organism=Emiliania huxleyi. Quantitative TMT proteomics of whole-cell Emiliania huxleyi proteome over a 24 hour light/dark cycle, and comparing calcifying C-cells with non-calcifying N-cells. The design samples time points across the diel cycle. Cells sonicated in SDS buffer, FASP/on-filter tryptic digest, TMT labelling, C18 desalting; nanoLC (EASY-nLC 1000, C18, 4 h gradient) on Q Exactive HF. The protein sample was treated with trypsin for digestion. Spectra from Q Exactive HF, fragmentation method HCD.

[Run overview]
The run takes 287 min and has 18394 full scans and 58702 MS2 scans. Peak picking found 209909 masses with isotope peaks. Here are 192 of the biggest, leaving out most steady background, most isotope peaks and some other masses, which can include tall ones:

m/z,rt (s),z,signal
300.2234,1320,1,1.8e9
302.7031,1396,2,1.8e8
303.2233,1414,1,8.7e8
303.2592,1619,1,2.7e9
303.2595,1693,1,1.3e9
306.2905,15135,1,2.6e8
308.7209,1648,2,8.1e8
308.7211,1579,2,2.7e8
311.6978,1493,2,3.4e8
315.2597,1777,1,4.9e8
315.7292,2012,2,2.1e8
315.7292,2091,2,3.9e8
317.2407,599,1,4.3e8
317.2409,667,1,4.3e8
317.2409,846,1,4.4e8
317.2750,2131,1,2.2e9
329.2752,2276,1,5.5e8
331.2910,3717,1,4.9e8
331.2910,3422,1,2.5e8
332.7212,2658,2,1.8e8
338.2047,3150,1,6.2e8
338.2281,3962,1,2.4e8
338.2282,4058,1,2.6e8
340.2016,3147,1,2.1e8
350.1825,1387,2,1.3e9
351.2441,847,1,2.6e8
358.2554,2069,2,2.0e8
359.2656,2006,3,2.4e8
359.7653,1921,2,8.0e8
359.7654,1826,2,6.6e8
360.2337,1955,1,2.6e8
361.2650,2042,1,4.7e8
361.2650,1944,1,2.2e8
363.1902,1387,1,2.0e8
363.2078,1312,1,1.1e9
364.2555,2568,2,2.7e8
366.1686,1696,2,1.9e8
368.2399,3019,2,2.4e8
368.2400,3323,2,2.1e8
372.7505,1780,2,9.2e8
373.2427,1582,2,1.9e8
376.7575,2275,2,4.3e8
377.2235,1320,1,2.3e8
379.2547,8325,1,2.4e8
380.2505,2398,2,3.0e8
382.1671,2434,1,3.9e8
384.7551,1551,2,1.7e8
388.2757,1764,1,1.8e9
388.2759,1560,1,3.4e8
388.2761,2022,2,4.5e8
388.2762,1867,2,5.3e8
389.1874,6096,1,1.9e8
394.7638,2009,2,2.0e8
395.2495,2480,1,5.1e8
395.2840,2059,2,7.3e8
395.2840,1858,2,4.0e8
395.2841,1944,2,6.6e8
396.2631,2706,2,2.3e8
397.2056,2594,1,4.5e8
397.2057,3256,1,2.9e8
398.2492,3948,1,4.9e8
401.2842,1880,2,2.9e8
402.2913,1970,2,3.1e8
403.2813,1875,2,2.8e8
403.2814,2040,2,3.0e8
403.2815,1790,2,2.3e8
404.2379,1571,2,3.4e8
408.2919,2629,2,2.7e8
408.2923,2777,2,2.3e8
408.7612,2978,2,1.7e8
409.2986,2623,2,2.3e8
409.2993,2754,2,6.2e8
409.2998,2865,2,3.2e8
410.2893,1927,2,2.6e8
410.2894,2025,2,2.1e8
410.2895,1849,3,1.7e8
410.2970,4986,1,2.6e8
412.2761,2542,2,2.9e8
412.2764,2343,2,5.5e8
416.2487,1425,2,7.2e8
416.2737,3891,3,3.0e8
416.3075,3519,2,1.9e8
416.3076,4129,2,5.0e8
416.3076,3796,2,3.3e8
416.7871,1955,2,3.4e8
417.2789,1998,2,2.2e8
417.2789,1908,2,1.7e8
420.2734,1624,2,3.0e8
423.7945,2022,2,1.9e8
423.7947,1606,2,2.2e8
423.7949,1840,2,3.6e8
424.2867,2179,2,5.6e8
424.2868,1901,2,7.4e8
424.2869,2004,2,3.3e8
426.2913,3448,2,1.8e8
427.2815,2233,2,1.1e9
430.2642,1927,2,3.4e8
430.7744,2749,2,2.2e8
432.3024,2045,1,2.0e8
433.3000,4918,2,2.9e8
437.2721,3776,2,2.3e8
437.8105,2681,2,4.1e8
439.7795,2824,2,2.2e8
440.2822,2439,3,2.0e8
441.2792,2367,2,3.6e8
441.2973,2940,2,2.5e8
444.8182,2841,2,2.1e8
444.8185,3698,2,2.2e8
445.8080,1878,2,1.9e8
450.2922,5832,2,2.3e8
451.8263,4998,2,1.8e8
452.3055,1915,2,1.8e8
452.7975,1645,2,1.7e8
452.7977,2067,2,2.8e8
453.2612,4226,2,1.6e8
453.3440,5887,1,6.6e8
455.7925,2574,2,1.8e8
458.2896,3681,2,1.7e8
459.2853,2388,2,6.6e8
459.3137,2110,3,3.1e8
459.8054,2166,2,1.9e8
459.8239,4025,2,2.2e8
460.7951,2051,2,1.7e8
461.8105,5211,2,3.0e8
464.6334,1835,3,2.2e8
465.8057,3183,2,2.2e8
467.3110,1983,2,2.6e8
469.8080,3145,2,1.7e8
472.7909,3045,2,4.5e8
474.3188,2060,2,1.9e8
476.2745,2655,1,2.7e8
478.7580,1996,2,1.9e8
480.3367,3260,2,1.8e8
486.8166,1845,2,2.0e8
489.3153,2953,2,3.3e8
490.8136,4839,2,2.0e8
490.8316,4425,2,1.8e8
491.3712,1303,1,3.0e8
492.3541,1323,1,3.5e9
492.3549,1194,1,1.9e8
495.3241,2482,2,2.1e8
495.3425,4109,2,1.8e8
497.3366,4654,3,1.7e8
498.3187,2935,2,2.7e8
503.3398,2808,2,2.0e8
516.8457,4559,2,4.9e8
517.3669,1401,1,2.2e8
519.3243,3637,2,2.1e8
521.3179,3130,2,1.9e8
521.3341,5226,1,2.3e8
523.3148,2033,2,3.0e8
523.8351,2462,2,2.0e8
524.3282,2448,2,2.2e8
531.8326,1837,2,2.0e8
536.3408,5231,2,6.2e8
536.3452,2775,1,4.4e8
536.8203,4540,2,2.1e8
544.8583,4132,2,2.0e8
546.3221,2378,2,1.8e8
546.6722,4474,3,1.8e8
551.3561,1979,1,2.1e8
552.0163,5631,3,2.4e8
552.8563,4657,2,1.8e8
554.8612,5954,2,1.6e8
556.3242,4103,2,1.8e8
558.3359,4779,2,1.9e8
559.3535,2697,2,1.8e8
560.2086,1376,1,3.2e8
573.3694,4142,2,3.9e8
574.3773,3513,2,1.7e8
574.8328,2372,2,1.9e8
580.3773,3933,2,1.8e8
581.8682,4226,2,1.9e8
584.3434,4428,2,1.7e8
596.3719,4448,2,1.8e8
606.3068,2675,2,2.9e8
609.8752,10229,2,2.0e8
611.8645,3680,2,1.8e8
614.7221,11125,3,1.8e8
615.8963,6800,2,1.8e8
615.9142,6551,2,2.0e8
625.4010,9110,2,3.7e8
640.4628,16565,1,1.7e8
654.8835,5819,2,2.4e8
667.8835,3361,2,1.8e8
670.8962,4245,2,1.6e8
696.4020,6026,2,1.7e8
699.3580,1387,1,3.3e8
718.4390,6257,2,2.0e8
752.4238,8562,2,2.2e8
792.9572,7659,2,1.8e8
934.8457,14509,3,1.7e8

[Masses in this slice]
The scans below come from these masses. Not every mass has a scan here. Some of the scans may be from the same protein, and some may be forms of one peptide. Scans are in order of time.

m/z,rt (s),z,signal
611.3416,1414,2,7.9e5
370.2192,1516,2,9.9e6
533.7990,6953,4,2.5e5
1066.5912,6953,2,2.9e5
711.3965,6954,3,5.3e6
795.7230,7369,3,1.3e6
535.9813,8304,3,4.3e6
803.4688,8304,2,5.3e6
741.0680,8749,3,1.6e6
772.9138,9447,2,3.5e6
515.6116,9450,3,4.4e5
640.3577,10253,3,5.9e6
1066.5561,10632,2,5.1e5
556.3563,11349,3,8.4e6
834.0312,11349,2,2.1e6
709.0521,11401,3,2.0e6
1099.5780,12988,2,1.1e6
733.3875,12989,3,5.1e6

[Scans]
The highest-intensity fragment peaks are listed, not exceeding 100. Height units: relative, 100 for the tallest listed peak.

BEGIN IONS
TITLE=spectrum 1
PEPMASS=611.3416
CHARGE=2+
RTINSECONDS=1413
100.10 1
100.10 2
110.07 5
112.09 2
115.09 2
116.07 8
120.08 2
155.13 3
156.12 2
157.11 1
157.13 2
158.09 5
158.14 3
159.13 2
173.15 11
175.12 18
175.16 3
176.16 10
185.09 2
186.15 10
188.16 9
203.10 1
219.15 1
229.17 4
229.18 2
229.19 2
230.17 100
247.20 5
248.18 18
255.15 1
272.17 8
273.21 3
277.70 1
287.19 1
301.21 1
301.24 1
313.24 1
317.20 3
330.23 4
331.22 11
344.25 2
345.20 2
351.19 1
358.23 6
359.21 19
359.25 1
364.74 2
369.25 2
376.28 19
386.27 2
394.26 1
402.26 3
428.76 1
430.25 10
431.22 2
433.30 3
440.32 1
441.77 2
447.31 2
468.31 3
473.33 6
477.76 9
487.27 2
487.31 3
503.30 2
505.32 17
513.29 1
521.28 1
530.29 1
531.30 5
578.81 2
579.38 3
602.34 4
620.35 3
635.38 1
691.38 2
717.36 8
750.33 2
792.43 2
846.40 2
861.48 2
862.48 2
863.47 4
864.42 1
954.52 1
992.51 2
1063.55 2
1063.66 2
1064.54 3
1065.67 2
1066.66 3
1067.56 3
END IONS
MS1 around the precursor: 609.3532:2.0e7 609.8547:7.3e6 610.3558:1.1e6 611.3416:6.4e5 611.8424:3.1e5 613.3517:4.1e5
Leading candidate: (tmt)-EATADEK(tmt)
Assignment confidence: very high, 99%
Labelled peaks: 376.28 (y1), 505.32 (y2), 620.35 (y3), 691.38 (y4), 792.43 (y5), 863.47 (y6), 359.21 (b1), 430.25 (b2), 531.30 (b3), 602.34 (b4), 717.36 (b5), 846.40 (b6), 359.25 (y1-NH3), 487.31 (y2-H2O), 513.29 (b3-H2O), 331.22 (a1), 402.26 (a2), 503.30 (a3), 230.17 (tag ion)

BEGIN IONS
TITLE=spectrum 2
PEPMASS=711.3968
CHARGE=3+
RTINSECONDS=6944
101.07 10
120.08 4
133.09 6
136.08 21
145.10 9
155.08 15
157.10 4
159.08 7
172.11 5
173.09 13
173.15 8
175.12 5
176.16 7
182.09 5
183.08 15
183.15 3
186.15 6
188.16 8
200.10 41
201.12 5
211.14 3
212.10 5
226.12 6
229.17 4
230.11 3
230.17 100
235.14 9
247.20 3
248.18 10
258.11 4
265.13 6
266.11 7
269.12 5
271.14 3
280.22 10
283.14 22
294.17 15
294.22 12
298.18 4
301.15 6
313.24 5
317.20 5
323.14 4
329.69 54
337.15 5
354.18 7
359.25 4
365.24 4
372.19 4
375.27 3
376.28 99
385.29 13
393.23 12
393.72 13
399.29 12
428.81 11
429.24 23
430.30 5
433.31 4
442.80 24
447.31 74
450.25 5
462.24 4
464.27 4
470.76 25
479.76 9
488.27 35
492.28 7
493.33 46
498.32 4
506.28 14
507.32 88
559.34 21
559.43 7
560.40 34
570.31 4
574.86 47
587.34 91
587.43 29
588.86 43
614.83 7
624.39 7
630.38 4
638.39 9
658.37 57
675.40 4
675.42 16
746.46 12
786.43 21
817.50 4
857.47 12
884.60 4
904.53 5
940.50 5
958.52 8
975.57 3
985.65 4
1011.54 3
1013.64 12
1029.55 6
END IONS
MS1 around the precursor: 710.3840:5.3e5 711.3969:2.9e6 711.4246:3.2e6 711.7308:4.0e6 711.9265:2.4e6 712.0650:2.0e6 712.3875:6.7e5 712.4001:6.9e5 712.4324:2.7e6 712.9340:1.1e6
Leading candidate: (tmt)-SGNVAQATAQASAADLAK(tmt)
Assignment confidence: very high, 99%
Labelled peaks: 376.28 (y1), 447.31 (y2), 560.40 (y3), 675.42 (y4), 746.46 (y5), 817.50 (y6), 904.53 (y7), 975.57 (y8), 317.20 (b1), 488.27 (b3), 587.34 (b4), 658.37 (b5), 786.43 (b6), 857.47 (b7), 958.52 (b8), 1029.55 (b9), 359.25 (y1-NH3), 570.31 (b4-NH3), 940.50 (b8-H2O), 1011.54 (b9-H2O), 559.34 (a4), 630.38 (a5), 212.10 (internal ASA-H2O), 230.11 (internal ASA), 258.11 (internal AAD), 271.14 (internal GNV), 283.14 (internal QAT-H2O), 301.15 (internal QAT), 372.19 (internal AQAT), 101.07 (imm(Q)), 230.17 (tag ion)

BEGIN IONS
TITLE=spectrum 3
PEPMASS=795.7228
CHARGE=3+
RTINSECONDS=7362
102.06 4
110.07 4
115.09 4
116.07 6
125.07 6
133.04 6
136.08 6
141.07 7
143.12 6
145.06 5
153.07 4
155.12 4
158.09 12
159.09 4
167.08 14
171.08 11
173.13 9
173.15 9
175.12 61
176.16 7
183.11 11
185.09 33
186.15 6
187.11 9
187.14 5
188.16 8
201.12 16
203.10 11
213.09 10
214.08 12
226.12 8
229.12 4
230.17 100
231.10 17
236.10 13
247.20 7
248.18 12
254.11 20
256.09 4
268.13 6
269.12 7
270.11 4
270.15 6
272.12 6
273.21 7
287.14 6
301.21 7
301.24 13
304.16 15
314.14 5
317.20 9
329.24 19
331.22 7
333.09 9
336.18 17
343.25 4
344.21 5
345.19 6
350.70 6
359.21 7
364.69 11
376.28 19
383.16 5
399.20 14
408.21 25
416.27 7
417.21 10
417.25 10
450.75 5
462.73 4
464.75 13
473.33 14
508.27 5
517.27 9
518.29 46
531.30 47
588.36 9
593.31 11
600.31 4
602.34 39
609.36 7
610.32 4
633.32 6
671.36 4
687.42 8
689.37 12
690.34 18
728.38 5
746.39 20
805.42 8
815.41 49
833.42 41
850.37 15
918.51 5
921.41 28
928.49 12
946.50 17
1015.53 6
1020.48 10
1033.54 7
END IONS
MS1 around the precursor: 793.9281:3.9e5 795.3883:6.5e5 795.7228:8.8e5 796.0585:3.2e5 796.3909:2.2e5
Leading candidate: (tmt)-VSDASGSLSTTEVAC(cam)GDTLER isolated at M+1
Assignment confidence: very high, 99%
Labelled peaks: 175.12 (y1), 304.16 (y2), 417.25 (y3), 518.29 (y4), 633.32 (y5), 690.34 (y6), 850.37 (y7), 921.41 (y8), 1020.48 (y9), 329.24 (b1), 416.27 (b2), 531.30 (b3), 602.34 (b4), 689.37 (b5), 746.39 (b6), 833.42 (b7), 946.50 (b8), 1033.54 (b9), 158.09 (y1-NH3), 287.14 (y2-NH3), 671.36 (b5-H2O), 728.38 (b6-H2O), 815.41 (b7-H2O), 928.49 (b8-H2O), 1015.53 (b9-H2O), 301.24 (a1), 805.42 (a7), 918.51 (a8), 145.06 (internal SG), 173.13 (internal SL-CO), 183.11 (internal SL-H2O), 185.09 (internal TT-H2O), 201.12 (internal SL), 203.10 (internal TT), 213.09 (internal TE-H2O), 229.12 (internal EV), 231.10 (internal TE), 333.09 (internal C(cam)GD), 102.06 (imm(E)), 133.04 (imm(C(cam))), 230.17 (tag ion)

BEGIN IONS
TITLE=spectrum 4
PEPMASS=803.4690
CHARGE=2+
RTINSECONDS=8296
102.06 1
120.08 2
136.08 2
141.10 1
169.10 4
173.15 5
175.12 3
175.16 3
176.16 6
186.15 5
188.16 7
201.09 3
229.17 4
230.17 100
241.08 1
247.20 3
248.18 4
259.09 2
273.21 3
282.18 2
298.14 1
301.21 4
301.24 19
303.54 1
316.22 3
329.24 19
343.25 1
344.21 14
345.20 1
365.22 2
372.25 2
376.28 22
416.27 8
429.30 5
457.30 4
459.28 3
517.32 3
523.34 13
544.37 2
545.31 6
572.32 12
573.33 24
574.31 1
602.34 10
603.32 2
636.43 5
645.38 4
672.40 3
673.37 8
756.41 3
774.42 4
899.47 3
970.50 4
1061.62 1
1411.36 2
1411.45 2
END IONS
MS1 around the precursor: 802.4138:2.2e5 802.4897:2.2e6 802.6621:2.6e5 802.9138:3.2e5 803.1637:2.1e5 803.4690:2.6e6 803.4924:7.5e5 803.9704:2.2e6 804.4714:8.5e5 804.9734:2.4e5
Leading candidate: (tmt)-VSEGAEPALFK(tmt)
Assignment confidence: very high, 99%
Labelled peaks: 376.28 (y1), 523.34 (y2), 636.43 (y3), 1061.62 (y8), 329.24 (b1), 416.27 (b2), 545.31 (b3), 602.34 (b4), 673.37 (b5), 899.47 (b7), 970.50 (b8), 301.24 (a1), 517.32 (a3), 645.38 (a5), 282.18 (internal PAL), 298.14 (internal AEP), 102.06 (imm(E)), 120.08 (imm(F)), 230.17 (tag ion)

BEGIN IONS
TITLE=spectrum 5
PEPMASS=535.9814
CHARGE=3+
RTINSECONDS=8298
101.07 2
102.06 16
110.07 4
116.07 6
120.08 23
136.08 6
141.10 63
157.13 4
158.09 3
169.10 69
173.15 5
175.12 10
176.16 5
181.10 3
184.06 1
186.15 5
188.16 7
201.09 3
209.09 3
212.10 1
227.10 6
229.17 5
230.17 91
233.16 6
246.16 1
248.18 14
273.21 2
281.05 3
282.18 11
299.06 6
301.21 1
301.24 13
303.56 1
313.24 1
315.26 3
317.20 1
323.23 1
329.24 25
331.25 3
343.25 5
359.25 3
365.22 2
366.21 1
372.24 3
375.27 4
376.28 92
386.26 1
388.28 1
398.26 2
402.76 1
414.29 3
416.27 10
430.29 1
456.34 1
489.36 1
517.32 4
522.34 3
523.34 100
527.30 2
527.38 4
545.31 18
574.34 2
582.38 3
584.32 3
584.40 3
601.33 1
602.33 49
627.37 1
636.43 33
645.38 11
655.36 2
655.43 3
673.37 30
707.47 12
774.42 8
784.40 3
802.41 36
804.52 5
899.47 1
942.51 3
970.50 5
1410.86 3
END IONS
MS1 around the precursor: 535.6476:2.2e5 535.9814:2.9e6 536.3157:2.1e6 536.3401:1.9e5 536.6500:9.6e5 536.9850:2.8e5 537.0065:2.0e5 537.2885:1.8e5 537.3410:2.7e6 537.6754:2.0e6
The same neutral mass as scan 4, at another charge and at about the same time. Shared peaks include that scan's b3, b4, b5, b7, b8, y1, y2 and y3.
Leading candidate: (tmt)-VSEGAEPALFK(tmt)
Assignment confidence: very high, 99%
Labelled peaks: 376.28 (y1), 523.34 (y2), 636.43 (y3), 707.47 (y4), 804.52 (y5), 402.76 (y5 2+), 329.24 (b1), 416.27 (b2), 545.31 (b3), 602.33 (b4), 673.37 (b5), 802.41 (b6), 899.47 (b7), 970.50 (b8), 359.25 (y1-NH3), 398.26 (b2-H2O), 527.30 (b3-H2O), 584.32 (b4-H2O), 655.36 (b5-H2O), 784.40 (b6-H2O), 301.24 (a1), 388.28 (a2), 517.32 (a3), 574.34 (a4), 645.38 (a5), 774.42 (a6), 942.51 (a8), 141.10 (internal PA-CO), 169.10 (internal PA), 201.09 (internal AE), 209.09 (internal EP-H2O), 227.10 (internal EP), 282.18 (internal PAL), 102.06 (imm(E)), 120.08 (imm(F)), 230.17 (tag ion)

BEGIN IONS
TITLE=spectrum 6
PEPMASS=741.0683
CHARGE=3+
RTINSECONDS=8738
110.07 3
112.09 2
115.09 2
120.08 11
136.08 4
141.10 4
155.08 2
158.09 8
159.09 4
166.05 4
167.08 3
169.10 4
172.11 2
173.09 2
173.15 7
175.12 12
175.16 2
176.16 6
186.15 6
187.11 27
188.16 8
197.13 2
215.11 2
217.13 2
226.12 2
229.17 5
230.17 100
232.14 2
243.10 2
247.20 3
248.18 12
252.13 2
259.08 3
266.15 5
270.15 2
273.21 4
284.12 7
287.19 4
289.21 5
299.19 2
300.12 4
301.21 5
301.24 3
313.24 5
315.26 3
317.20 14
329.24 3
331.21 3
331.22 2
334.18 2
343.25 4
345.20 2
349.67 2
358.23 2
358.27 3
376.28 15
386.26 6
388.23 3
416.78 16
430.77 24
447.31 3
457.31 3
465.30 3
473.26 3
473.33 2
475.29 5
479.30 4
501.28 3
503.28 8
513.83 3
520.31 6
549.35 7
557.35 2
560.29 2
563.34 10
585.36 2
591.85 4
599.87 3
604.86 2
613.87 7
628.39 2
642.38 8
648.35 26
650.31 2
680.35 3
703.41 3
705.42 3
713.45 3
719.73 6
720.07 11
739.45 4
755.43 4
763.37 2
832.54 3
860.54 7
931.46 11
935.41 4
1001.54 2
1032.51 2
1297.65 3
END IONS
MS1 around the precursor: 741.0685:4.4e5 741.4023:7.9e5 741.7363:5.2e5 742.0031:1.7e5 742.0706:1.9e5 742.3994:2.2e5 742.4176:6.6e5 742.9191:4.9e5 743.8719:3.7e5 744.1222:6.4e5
Leading candidate: (tmt)-SWK(tmt)PPATPADFSM(ox)VGR
Assignment confidence: high, 95%
Labelled peaks: 175.12 (y1), 232.14 (y2), 331.21 (y3), 317.20 (b1), 503.28 (b2), 860.54 (b3), 430.77 (b3 2+), 479.30 (b4 2+), 563.34 (b6 2+), 613.87 (b7 2+), 755.43 (b10 2+), 158.09 (y1-NH3), 215.11 (y2-NH3), 501.28 (y5-CH4SO), 648.35 (y6-CH4SO), 763.37 (y7-CH4SO), 931.46 (y9-CH4SO), 1032.51 (y10-CH4SO), 1297.65 (y13-CH4SO), 604.86 (b7-H2O 2+), 289.21 (a1), 475.29 (a2), 832.54 (a3), 719.73 (p-CH4SO 3+), 252.13 (internal PAT-H2O), 266.15 (internal PPA), 270.15 (internal PAT), 284.12 (internal PAD), 112.09 (imm(R-NH3)), 120.08 (imm(F)), 159.09 (imm(W)), 230.17 (tag ion), 720.07 (p-CH4SO 3+ isotope)

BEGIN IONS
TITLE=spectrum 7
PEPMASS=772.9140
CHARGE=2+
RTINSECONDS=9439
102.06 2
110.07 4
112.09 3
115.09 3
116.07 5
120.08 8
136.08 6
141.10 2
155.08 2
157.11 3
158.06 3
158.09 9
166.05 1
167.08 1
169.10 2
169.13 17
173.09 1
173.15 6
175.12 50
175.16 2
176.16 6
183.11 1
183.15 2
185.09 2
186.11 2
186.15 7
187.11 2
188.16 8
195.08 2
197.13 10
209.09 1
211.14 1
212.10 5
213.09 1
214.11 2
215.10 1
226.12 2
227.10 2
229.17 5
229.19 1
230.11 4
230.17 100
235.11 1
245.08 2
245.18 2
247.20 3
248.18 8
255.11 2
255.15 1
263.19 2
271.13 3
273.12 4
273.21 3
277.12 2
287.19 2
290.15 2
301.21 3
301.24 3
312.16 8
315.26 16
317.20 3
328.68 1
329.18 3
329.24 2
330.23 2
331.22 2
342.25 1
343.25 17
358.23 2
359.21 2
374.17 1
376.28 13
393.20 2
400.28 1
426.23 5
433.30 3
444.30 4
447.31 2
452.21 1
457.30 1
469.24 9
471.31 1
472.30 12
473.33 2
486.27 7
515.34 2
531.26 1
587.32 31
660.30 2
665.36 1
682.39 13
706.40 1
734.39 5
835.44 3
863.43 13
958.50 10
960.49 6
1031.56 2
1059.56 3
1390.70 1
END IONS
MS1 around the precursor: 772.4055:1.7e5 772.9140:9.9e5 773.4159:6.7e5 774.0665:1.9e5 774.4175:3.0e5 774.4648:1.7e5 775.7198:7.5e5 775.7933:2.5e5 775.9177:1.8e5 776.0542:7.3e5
Leading candidate: (tmt)-IEDFEPVPVDR
Assignment confidence: very high, 99%
Labelled peaks: 175.12 (y1), 290.15 (y2), 486.27 (y4), 682.39 (y6), 958.50 (y8), 343.25 (b1), 472.30 (b2), 587.32 (b3), 734.39 (b4), 863.43 (b5), 960.49 (b6), 1059.56 (b7), 157.11 (y1-H2O), 158.09 (y1-NH3), 273.12 (y2-NH3), 469.24 (y4-NH3), 665.36 (y6-NH3), 315.26 (a1), 444.30 (a2), 706.40 (a4), 835.44 (a5), 1031.56 (a7), 312.16 (internal PVD), 374.17 (internal FEP), 102.06 (imm(E)), 112.09 (imm(R-NH3)), 120.08 (imm(F)), 230.17 (tag ion)

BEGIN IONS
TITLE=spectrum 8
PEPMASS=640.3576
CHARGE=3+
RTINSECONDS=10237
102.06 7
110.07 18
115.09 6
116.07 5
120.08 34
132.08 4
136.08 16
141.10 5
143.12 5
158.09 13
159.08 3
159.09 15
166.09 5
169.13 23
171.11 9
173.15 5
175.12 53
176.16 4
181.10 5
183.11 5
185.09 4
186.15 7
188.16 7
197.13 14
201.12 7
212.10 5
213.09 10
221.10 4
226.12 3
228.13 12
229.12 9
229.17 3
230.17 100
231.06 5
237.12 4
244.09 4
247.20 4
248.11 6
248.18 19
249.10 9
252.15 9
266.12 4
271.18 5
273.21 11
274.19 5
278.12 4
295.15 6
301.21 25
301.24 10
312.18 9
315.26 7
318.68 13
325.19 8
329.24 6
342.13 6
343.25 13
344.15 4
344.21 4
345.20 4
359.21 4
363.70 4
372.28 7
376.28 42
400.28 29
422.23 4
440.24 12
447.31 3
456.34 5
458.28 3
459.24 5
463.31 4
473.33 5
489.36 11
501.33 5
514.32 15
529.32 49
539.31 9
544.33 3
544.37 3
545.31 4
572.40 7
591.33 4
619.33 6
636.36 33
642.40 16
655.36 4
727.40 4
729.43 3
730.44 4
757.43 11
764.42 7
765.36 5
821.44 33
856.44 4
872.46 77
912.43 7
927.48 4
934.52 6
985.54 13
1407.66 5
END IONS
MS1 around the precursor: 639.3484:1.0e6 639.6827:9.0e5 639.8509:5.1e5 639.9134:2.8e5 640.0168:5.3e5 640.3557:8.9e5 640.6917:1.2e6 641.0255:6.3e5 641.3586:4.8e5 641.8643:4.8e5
Leading candidate: (tmt)-AVELDDLLGGAPVQHR
Assignment confidence: very high, 99%
Labelled peaks: 175.12 (y1), 312.18 (y2), 440.24 (y3), 539.31 (y4), 636.36 (y5), 318.68 (y5 2+), 764.42 (y7), 821.44 (y8), 934.52 (y9), 301.21 (b1), 400.28 (b2), 529.32 (b3), 642.40 (b4), 757.43 (b5), 872.46 (b6), 985.54 (b7), 158.09 (y1-NH3), 295.15 (y2-NH3), 422.23 (y3-H2O), 619.33 (y5-NH3), 273.21 (a1), 372.28 (a2), 501.33 (a3), 729.43 (a5), 143.12 (internal LG-CO), 169.13 (internal PV-CO), 171.11 (internal LG), 197.13 (internal PV), 201.12 (internal VE-CO), 226.12 (internal GAP), 228.13 (internal VQ), 229.12 (internal VE), 231.06 (internal DD), 266.12 (internal QH), 325.19 (internal PVQ), 344.15 (internal LDD), 102.06 (imm(E)), 110.07 (imm(H)), 230.17 (tag ion)

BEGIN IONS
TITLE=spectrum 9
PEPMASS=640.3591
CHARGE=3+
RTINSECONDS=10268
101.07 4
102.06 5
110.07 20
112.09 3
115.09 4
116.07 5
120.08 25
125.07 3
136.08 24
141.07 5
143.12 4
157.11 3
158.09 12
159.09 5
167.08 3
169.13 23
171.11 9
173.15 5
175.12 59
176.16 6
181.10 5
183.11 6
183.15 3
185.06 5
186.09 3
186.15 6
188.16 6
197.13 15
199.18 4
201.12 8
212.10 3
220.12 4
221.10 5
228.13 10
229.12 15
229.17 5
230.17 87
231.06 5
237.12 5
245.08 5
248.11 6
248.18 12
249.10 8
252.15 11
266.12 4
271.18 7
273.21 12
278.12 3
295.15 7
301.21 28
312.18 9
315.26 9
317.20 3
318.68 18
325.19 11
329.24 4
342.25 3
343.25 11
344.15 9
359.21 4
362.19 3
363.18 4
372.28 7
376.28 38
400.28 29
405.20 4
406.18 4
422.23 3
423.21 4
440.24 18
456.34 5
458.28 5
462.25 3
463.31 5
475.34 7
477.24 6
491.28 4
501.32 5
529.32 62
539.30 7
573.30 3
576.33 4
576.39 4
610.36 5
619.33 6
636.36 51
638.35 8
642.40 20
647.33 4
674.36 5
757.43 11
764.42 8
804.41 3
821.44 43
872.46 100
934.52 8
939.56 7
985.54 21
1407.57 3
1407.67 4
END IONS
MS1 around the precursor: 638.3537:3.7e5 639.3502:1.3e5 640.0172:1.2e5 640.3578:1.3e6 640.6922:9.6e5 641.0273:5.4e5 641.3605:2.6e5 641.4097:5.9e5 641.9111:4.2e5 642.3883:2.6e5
Same precursor as scan 8. The peaks in common include scan 8's y2, y3, y4, y5, y5 2+, y7, y8 and y9.
Leading candidate: (tmt)-AVELDDLLGGAPVQHR
Assignment confidence: very high, 99%
Labelled peaks: 175.12 (y1), 312.18 (y2), 440.24 (y3), 539.30 (y4), 636.36 (y5), 318.68 (y5 2+), 764.42 (y7), 821.44 (y8), 934.52 (y9), 301.21 (b1), 400.28 (b2), 529.32 (b3), 642.40 (b4), 757.43 (b5), 872.46 (b6), 985.54 (b7), 157.11 (y1-H2O), 158.09 (y1-NH3), 295.15 (y2-NH3), 422.23 (y3-H2O), 423.21 (y3-NH3), 619.33 (y5-NH3), 804.41 (y8-NH3), 273.21 (a1), 372.28 (a2), 501.32 (a3), 143.12 (internal LG-CO), 169.13 (internal PV-CO), 171.11 (internal LG), 186.09 (internal GGA), 197.13 (internal PV), 201.12 (internal VE-CO), 228.13 (internal VQ), 229.12 (internal VE), 231.06 (internal DD), 266.12 (internal QH), 325.19 (internal PVQ), 344.15 (internal LDD), 462.25 (internal PVQH), 101.07 (imm(Q)), 102.06 (imm(E)), 110.07 (imm(H)), 112.09 (imm(R-NH3)), 230.17 (tag ion)

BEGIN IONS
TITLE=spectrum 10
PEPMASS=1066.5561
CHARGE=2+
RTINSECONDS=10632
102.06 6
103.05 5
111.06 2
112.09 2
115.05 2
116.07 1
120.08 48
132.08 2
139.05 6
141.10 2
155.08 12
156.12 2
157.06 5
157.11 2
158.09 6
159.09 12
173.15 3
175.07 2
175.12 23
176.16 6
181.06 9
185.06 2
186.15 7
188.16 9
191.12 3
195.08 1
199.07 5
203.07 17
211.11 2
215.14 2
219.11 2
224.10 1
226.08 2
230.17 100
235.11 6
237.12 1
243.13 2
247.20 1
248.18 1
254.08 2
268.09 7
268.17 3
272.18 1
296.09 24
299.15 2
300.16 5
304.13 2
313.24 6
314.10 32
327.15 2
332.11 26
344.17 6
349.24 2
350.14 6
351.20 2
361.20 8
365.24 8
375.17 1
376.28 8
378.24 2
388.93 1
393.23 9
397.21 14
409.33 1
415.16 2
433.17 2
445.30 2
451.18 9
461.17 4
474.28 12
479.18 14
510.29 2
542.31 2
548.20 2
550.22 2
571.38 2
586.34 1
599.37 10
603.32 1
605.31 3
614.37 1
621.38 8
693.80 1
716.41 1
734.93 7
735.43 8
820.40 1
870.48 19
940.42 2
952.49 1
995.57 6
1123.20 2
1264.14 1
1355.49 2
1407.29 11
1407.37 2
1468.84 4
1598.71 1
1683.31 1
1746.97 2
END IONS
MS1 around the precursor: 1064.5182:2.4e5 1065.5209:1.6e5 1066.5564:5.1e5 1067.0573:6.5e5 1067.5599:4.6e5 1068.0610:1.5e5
Leading candidate: (ac)-SSDFANPGSK(tmt)PGLEIWR
Assignment confidence: very high, 99%
Labelled peaks: 175.12 (y1), 361.20 (y2), 474.28 (y3), 603.32 (y4), 716.41 (y5), 870.48 (y7), 614.37 (y8 2+), 1468.84 (y11), 734.93 (y11 2+), 332.11 (b3), 479.18 (b4), 550.22 (b5), 157.11 (y1-H2O), 158.09 (y1-NH3), 344.17 (y2-NH3), 199.07 (b2-H2O), 314.10 (b3-H2O), 461.17 (b4-H2O), 102.06 (a1), 451.18 (a4), 268.17 (internal PGL), 300.16 (internal GLE), 350.14 (internal SDF), 397.21 (internal PGLE), 510.29 (internal PGLEI), 599.37 (internal PGSK(tmt)), 112.09 (imm(R-NH3)), 120.08 (imm(F)), 159.09 (imm(W)), 230.17 (tag ion), 735.43 (y11 2+ isotope)

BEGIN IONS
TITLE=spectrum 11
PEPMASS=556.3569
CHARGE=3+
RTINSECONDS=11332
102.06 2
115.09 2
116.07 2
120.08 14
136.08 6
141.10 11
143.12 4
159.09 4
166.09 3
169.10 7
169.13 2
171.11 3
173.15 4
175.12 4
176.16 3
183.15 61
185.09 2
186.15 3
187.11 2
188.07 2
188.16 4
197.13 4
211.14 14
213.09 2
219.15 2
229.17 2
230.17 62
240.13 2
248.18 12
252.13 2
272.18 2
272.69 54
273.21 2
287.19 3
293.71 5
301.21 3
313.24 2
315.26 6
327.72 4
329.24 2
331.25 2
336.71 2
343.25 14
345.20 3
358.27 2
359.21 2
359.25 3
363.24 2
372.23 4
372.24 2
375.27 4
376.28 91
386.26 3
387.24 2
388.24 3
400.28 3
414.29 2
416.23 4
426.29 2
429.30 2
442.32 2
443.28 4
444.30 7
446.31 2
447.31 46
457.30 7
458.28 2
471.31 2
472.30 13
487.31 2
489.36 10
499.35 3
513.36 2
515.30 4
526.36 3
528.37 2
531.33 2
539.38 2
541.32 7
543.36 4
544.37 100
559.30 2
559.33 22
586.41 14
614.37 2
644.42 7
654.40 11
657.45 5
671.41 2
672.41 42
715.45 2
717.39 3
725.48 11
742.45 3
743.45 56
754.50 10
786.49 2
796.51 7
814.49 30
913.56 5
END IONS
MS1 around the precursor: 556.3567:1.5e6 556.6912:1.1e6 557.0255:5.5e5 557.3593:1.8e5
Leading candidate: (tmt)-IESLAAVPLPAK(tmt)
Assignment confidence: very high, 99%
Labelled peaks: 376.28 (y1), 447.31 (y2), 544.37 (y3), 272.69 (y3 2+), 657.45 (y4), 754.50 (y5), 343.25 (b1), 472.30 (b2), 559.33 (b3), 672.41 (b4), 743.45 (b5), 814.49 (b6), 913.56 (b7), 358.27 (y1-H2O), 359.25 (y1-NH3), 429.30 (y2-H2O), 526.36 (y3-H2O), 541.32 (b3-H2O), 654.40 (b4-H2O), 315.26 (a1), 444.30 (a2), 531.33 (a3), 644.42 (a4), 715.45 (a5), 786.49 (a6), 141.10 (internal PA-CO), 143.12 (internal AV-CO), 169.10 (internal PA), 169.13 (internal VP-CO), 171.11 (internal AV), 183.15 (internal PL-CO), 197.13 (internal VP), 211.14 (internal PL), 102.06 (imm(E)), 230.17 (tag ion)

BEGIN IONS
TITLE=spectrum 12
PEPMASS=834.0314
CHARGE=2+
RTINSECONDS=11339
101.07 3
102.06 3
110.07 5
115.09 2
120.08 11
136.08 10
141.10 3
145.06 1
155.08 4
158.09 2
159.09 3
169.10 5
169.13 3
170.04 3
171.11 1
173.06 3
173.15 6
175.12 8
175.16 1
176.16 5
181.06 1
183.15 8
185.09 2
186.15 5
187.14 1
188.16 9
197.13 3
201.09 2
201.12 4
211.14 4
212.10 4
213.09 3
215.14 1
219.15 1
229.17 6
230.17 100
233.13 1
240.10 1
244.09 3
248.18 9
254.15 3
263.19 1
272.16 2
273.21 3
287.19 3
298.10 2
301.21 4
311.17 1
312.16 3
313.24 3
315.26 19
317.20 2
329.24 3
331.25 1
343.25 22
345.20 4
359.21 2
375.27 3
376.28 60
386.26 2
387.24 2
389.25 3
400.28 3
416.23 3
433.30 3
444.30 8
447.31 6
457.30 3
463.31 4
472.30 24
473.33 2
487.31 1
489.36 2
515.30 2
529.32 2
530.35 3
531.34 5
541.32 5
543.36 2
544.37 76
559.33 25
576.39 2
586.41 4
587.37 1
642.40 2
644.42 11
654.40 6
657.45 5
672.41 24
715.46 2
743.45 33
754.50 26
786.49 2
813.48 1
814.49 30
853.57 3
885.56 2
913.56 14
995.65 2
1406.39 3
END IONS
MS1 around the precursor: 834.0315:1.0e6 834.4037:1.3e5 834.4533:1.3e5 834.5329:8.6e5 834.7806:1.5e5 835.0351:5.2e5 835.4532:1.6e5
Same neutral mass as scan 11, at another charge and at about the same time. The peaks in common include that scan's b5, b6, b7, y1, y2, y3, y4 and y5.
Leading candidate: (tmt)-IESLAAVPLPAK(tmt)
Assignment confidence: very high, 99%
Labelled peaks: 376.28 (y1), 447.31 (y2), 544.37 (y3), 657.45 (y4), 754.50 (y5), 853.57 (y6), 995.65 (y8), 343.25 (b1), 472.30 (b2), 559.33 (b3), 672.41 (b4), 743.45 (b5), 814.49 (b6), 913.56 (b7), 541.32 (b3-H2O), 654.40 (b4-H2O), 315.26 (a1), 444.30 (a2), 531.34 (a3), 644.42 (a4), 715.46 (a5), 786.49 (a6), 885.56 (a7), 141.10 (internal PA-CO), 169.10 (internal PA), 169.13 (internal VP-CO), 171.11 (internal AV), 183.15 (internal PL-CO), 197.13 (internal VP), 201.12 (internal SL), 211.14 (internal PL), 254.15 (internal SLA-H2O), 272.16 (internal SLA), 102.06 (imm(E)), 230.17 (tag ion)

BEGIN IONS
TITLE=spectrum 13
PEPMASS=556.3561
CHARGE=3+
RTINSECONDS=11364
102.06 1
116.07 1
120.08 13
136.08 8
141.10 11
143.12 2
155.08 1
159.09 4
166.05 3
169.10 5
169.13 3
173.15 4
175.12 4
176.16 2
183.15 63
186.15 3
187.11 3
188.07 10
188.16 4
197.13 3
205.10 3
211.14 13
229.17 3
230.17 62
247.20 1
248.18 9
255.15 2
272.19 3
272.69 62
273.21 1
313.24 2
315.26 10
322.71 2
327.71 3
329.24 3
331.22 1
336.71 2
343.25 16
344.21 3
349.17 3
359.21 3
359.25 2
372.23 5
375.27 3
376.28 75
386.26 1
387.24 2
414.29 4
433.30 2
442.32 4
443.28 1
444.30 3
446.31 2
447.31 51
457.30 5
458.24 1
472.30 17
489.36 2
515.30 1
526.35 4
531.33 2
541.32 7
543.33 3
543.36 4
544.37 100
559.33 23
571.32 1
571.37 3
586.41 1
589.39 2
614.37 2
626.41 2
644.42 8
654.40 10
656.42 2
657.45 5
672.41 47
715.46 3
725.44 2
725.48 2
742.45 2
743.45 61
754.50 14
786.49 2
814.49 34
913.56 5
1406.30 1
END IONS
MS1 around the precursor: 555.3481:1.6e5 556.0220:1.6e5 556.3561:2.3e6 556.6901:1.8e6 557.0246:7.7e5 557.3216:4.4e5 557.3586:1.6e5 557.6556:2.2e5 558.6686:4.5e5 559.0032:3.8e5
The same neutral mass as scan 12, at another charge and at about the same time. The peaks in common include scan 12's b5, b6, b7, y1, y2, y3, y4 and y5.
Leading candidate: (tmt)-IESLAAVPLPAK(tmt)
Assignment confidence: very high, 99%
Labelled peaks: 376.28 (y1), 447.31 (y2), 544.37 (y3), 272.69 (y3 2+), 657.45 (y4), 754.50 (y5), 343.25 (b1), 472.30 (b2), 559.33 (b3), 672.41 (b4), 743.45 (b5), 814.49 (b6), 913.56 (b7), 359.25 (y1-NH3), 526.35 (y3-H2O), 541.32 (b3-H2O), 654.40 (b4-H2O), 725.44 (b5-H2O), 315.26 (a1), 444.30 (a2), 531.33 (a3), 644.42 (a4), 715.46 (a5), 786.49 (a6), 141.10 (internal PA-CO), 169.10 (internal PA), 169.13 (internal VP-CO), 183.15 (internal PL-CO), 197.13 (internal VP), 211.14 (internal PL), 102.06 (imm(E)), 230.17 (tag ion)

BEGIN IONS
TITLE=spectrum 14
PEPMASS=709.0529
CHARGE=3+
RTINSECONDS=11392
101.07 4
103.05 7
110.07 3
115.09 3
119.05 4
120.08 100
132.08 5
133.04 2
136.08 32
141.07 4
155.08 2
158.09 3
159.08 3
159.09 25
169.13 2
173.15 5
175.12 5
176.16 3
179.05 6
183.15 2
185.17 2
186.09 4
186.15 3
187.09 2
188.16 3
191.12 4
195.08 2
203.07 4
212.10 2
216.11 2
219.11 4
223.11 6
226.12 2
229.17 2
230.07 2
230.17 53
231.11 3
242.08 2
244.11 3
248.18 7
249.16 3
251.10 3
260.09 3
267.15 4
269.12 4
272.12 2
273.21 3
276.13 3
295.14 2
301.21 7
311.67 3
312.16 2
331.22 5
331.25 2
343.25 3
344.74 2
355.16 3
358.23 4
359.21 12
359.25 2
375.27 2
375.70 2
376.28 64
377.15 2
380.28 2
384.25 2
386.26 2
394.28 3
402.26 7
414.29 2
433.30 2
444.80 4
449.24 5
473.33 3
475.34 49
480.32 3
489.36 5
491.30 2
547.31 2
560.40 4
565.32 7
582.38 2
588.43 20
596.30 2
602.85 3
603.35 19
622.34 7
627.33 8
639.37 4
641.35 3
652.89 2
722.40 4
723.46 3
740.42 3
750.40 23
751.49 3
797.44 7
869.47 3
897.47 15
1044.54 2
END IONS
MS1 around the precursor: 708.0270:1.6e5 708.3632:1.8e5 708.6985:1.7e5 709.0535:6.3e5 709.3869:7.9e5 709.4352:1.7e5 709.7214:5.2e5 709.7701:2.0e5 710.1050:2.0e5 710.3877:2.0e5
Leading candidate: (tmt)-ATYGQFFAGDSYIVK(tmt)
Assignment confidence: very high, 99%
Labelled peaks: 376.28 (y1), 475.34 (y2), 588.43 (y3), 751.49 (y4), 301.21 (b1), 402.26 (b2), 565.32 (b3), 622.34 (b4), 750.40 (b5), 897.47 (b6), 1044.54 (b7), 359.25 (y1-NH3), 384.25 (b2-H2O), 547.31 (b3-H2O), 273.21 (a1), 722.40 (a5), 869.47 (a6), 158.09 (internal GQ-CO), 186.09 (internal GQ), 191.12 (internal FA-CO), 203.07 (internal DS), 219.11 (internal FA), 223.11 (internal SY-CO), 242.08 (internal GDS-H2O), 251.10 (internal SY), 260.09 (internal GDS), 267.15 (internal FF-CO), 276.13 (internal QF), 295.14 (internal FF), 101.07 (imm(Q)), 120.08 (imm(F)), 136.08 (imm(Y)), 230.17 (tag ion)

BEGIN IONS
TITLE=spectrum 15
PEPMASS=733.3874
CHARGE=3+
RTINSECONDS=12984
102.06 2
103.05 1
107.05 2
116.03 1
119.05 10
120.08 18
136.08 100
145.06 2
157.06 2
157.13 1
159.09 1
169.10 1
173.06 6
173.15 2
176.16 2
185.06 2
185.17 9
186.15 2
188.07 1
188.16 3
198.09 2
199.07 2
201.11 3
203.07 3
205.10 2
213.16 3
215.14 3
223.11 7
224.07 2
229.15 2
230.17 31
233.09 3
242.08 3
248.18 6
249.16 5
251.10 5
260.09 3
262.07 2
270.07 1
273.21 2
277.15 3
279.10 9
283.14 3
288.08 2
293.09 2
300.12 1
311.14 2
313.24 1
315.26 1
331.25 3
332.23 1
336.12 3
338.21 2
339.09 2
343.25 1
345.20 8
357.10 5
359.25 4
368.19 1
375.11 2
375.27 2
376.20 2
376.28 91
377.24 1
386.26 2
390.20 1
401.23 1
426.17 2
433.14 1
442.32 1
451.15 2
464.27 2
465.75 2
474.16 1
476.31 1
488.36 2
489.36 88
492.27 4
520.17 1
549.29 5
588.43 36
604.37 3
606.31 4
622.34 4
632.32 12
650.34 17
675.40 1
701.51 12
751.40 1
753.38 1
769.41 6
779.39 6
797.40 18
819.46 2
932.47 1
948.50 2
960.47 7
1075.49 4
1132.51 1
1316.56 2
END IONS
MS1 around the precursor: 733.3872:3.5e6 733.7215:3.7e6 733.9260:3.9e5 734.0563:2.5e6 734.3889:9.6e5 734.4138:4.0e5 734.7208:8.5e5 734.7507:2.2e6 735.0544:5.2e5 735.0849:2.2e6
Leading candidate: (tmt)-DFGTFYDGDSYLVLK(tmt)
Assignment confidence: very high, 99%
Labelled peaks: 376.28 (y1), 489.36 (y2), 588.43 (y3), 701.51 (y4), 476.31 (y6 2+), 345.20 (b1), 492.27 (b2), 549.29 (b3), 650.34 (b4), 797.40 (b5), 960.47 (b6), 1075.49 (b7), 1132.51 (b8), 359.25 (y1-NH3), 632.32 (b4-H2O), 779.39 (b5-H2O), 1316.56 (b10-H2O), 464.27 (a2), 622.34 (a4), 769.41 (a5), 932.47 (a6), 145.06 (internal DG-CO), 173.06 (internal DG), 185.06 (internal DS-H2O), 185.17 (internal LV-CO), 203.07 (internal DS), 205.10 (internal FG), 213.16 (internal LV), 223.11 (internal SY-CO), 233.09 (internal SY-H2O), 242.08 (internal GDS-H2O), 249.16 (internal YL-CO), 251.10 (internal SY), 260.09 (internal GDS), 277.15 (internal YL), 279.10 (internal YD), 283.14 (internal FY-CO), 288.08 (internal DGD), 311.14 (internal FY), 336.12 (internal YDG), 375.11 (internal DGDS), 426.17 (internal FYD), 451.15 (internal YDGD), 120.08 (imm(F)), 136.08 (imm(Y)), 230.17 (tag ion)

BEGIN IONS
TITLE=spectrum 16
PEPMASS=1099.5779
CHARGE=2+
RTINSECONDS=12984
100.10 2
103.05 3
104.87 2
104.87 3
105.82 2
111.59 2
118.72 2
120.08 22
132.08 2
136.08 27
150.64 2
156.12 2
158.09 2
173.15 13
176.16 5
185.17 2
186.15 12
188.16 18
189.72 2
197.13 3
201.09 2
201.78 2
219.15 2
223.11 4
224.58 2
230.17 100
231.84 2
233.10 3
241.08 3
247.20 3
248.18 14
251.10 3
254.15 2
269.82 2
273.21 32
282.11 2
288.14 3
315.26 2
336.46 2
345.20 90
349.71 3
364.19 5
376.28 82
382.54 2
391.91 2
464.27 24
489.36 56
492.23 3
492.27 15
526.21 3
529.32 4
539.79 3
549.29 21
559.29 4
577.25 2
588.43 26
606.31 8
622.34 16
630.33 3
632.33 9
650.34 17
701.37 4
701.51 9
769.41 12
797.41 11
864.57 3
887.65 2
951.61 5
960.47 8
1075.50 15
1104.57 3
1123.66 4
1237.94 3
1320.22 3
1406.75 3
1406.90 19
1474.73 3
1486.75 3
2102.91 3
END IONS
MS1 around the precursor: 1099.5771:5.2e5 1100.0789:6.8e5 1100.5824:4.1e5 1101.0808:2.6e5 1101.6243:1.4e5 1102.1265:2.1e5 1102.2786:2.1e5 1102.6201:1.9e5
Same neutral mass as scan 15, in a different charge state and at about the same time. Recurring here: scan 15's b4, b5, b6, b7, y1, y2, y3 and y4.
Leading candidate: (tmt)-DFGTFYDGDSYLVLK(tmt)
Assignment confidence: very high, 99%
Labelled peaks: 376.28 (y1), 489.36 (y2), 588.43 (y3), 701.51 (y4), 864.57 (y5), 951.61 (y6), 1123.66 (y8), 345.20 (b1), 492.27 (b2), 549.29 (b3), 650.34 (b4), 797.41 (b5), 960.47 (b6), 1075.50 (b7), 632.33 (b4-H2O), 464.27 (a2), 622.34 (a4), 769.41 (a5), 223.11 (internal SY-CO), 251.10 (internal SY), 364.19 (internal SYL), 120.08 (imm(F)), 136.08 (imm(Y)), 230.17 (tag ion)

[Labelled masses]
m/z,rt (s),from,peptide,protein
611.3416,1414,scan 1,(tmt)-EATADEK(tmt),Gelsolin with villin headpeace (R1DUQ5)
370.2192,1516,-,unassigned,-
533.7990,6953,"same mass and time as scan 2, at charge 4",(tmt)-SGNVAQATAQASAADLAK(tmt),Gelsolin with villin headpeace (R1DUQ5)
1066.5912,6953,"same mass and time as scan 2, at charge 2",(tmt)-SGNVAQATAQASAADLAK(tmt),Gelsolin with villin headpeace (R1DUQ5)
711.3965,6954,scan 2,(tmt)-SGNVAQATAQASAADLAK(tmt),Gelsolin with villin headpeace (R1DUQ5)
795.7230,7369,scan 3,(tmt)-VSDASGSLSTTEVAC(cam)GDTLER isolated at M+1,Gelsolin with villin headpeace (R1DUQ5)
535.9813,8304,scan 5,(tmt)-VSEGAEPALFK(tmt),Gelsolin with villin headpeace (R1DUQ5)
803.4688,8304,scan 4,(tmt)-VSEGAEPALFK(tmt),Gelsolin with villin headpeace (R1DUQ5)
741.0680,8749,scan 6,(tmt)-SWK(tmt)PPATPADFSM(ox)VGR,Gelsolin with villin headpeace (R1DUQ5)
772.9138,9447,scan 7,(tmt)-IEDFEPVPVDR,Gelsolin with villin headpeace (R1DUQ5)
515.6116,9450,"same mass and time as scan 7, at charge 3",(tmt)-IEDFEPVPVDR,Gelsolin with villin headpeace (R1DUQ5)
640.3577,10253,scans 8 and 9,(tmt)-AVELDDLLGGAPVQHR,Gelsolin with villin headpeace (R1DUQ5)
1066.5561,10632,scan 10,(ac)-SSDFANPGSK(tmt)PGLEIWR,Gelsolin with villin headpeace (R1DUQ5)
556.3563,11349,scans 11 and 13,(tmt)-IESLAAVPLPAK(tmt),Gelsolin with villin headpeace (R1DUQ5)
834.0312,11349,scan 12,(tmt)-IESLAAVPLPAK(tmt),Gelsolin with villin headpeace (R1DUQ5)
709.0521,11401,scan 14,(tmt)-ATYGQFFAGDSYIVK(tmt),Gelsolin with villin headpeace (R1DUQ5)
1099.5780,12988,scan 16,(tmt)-DFGTFYDGDSYLVLK(tmt),Gelsolin with villin headpeace (R1DUQ5)
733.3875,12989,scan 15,(tmt)-DFGTFYDGDSYLVLK(tmt),Gelsolin with villin headpeace (R1DUQ5)

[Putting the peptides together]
- Scans 1, 2, 3, 4, 5, 6, 7, 8, 9, 10, 11, 12, 13, 14, 15 and 16: 11 peptides of Gelsolin with villin headpeace (EMIHUDRAFT_417468, R1DUQ5). These scans cover residues 2-45, 78-93, 246-266, 290-296, 319-329, 334-367 and 393-418 of its 857 residues.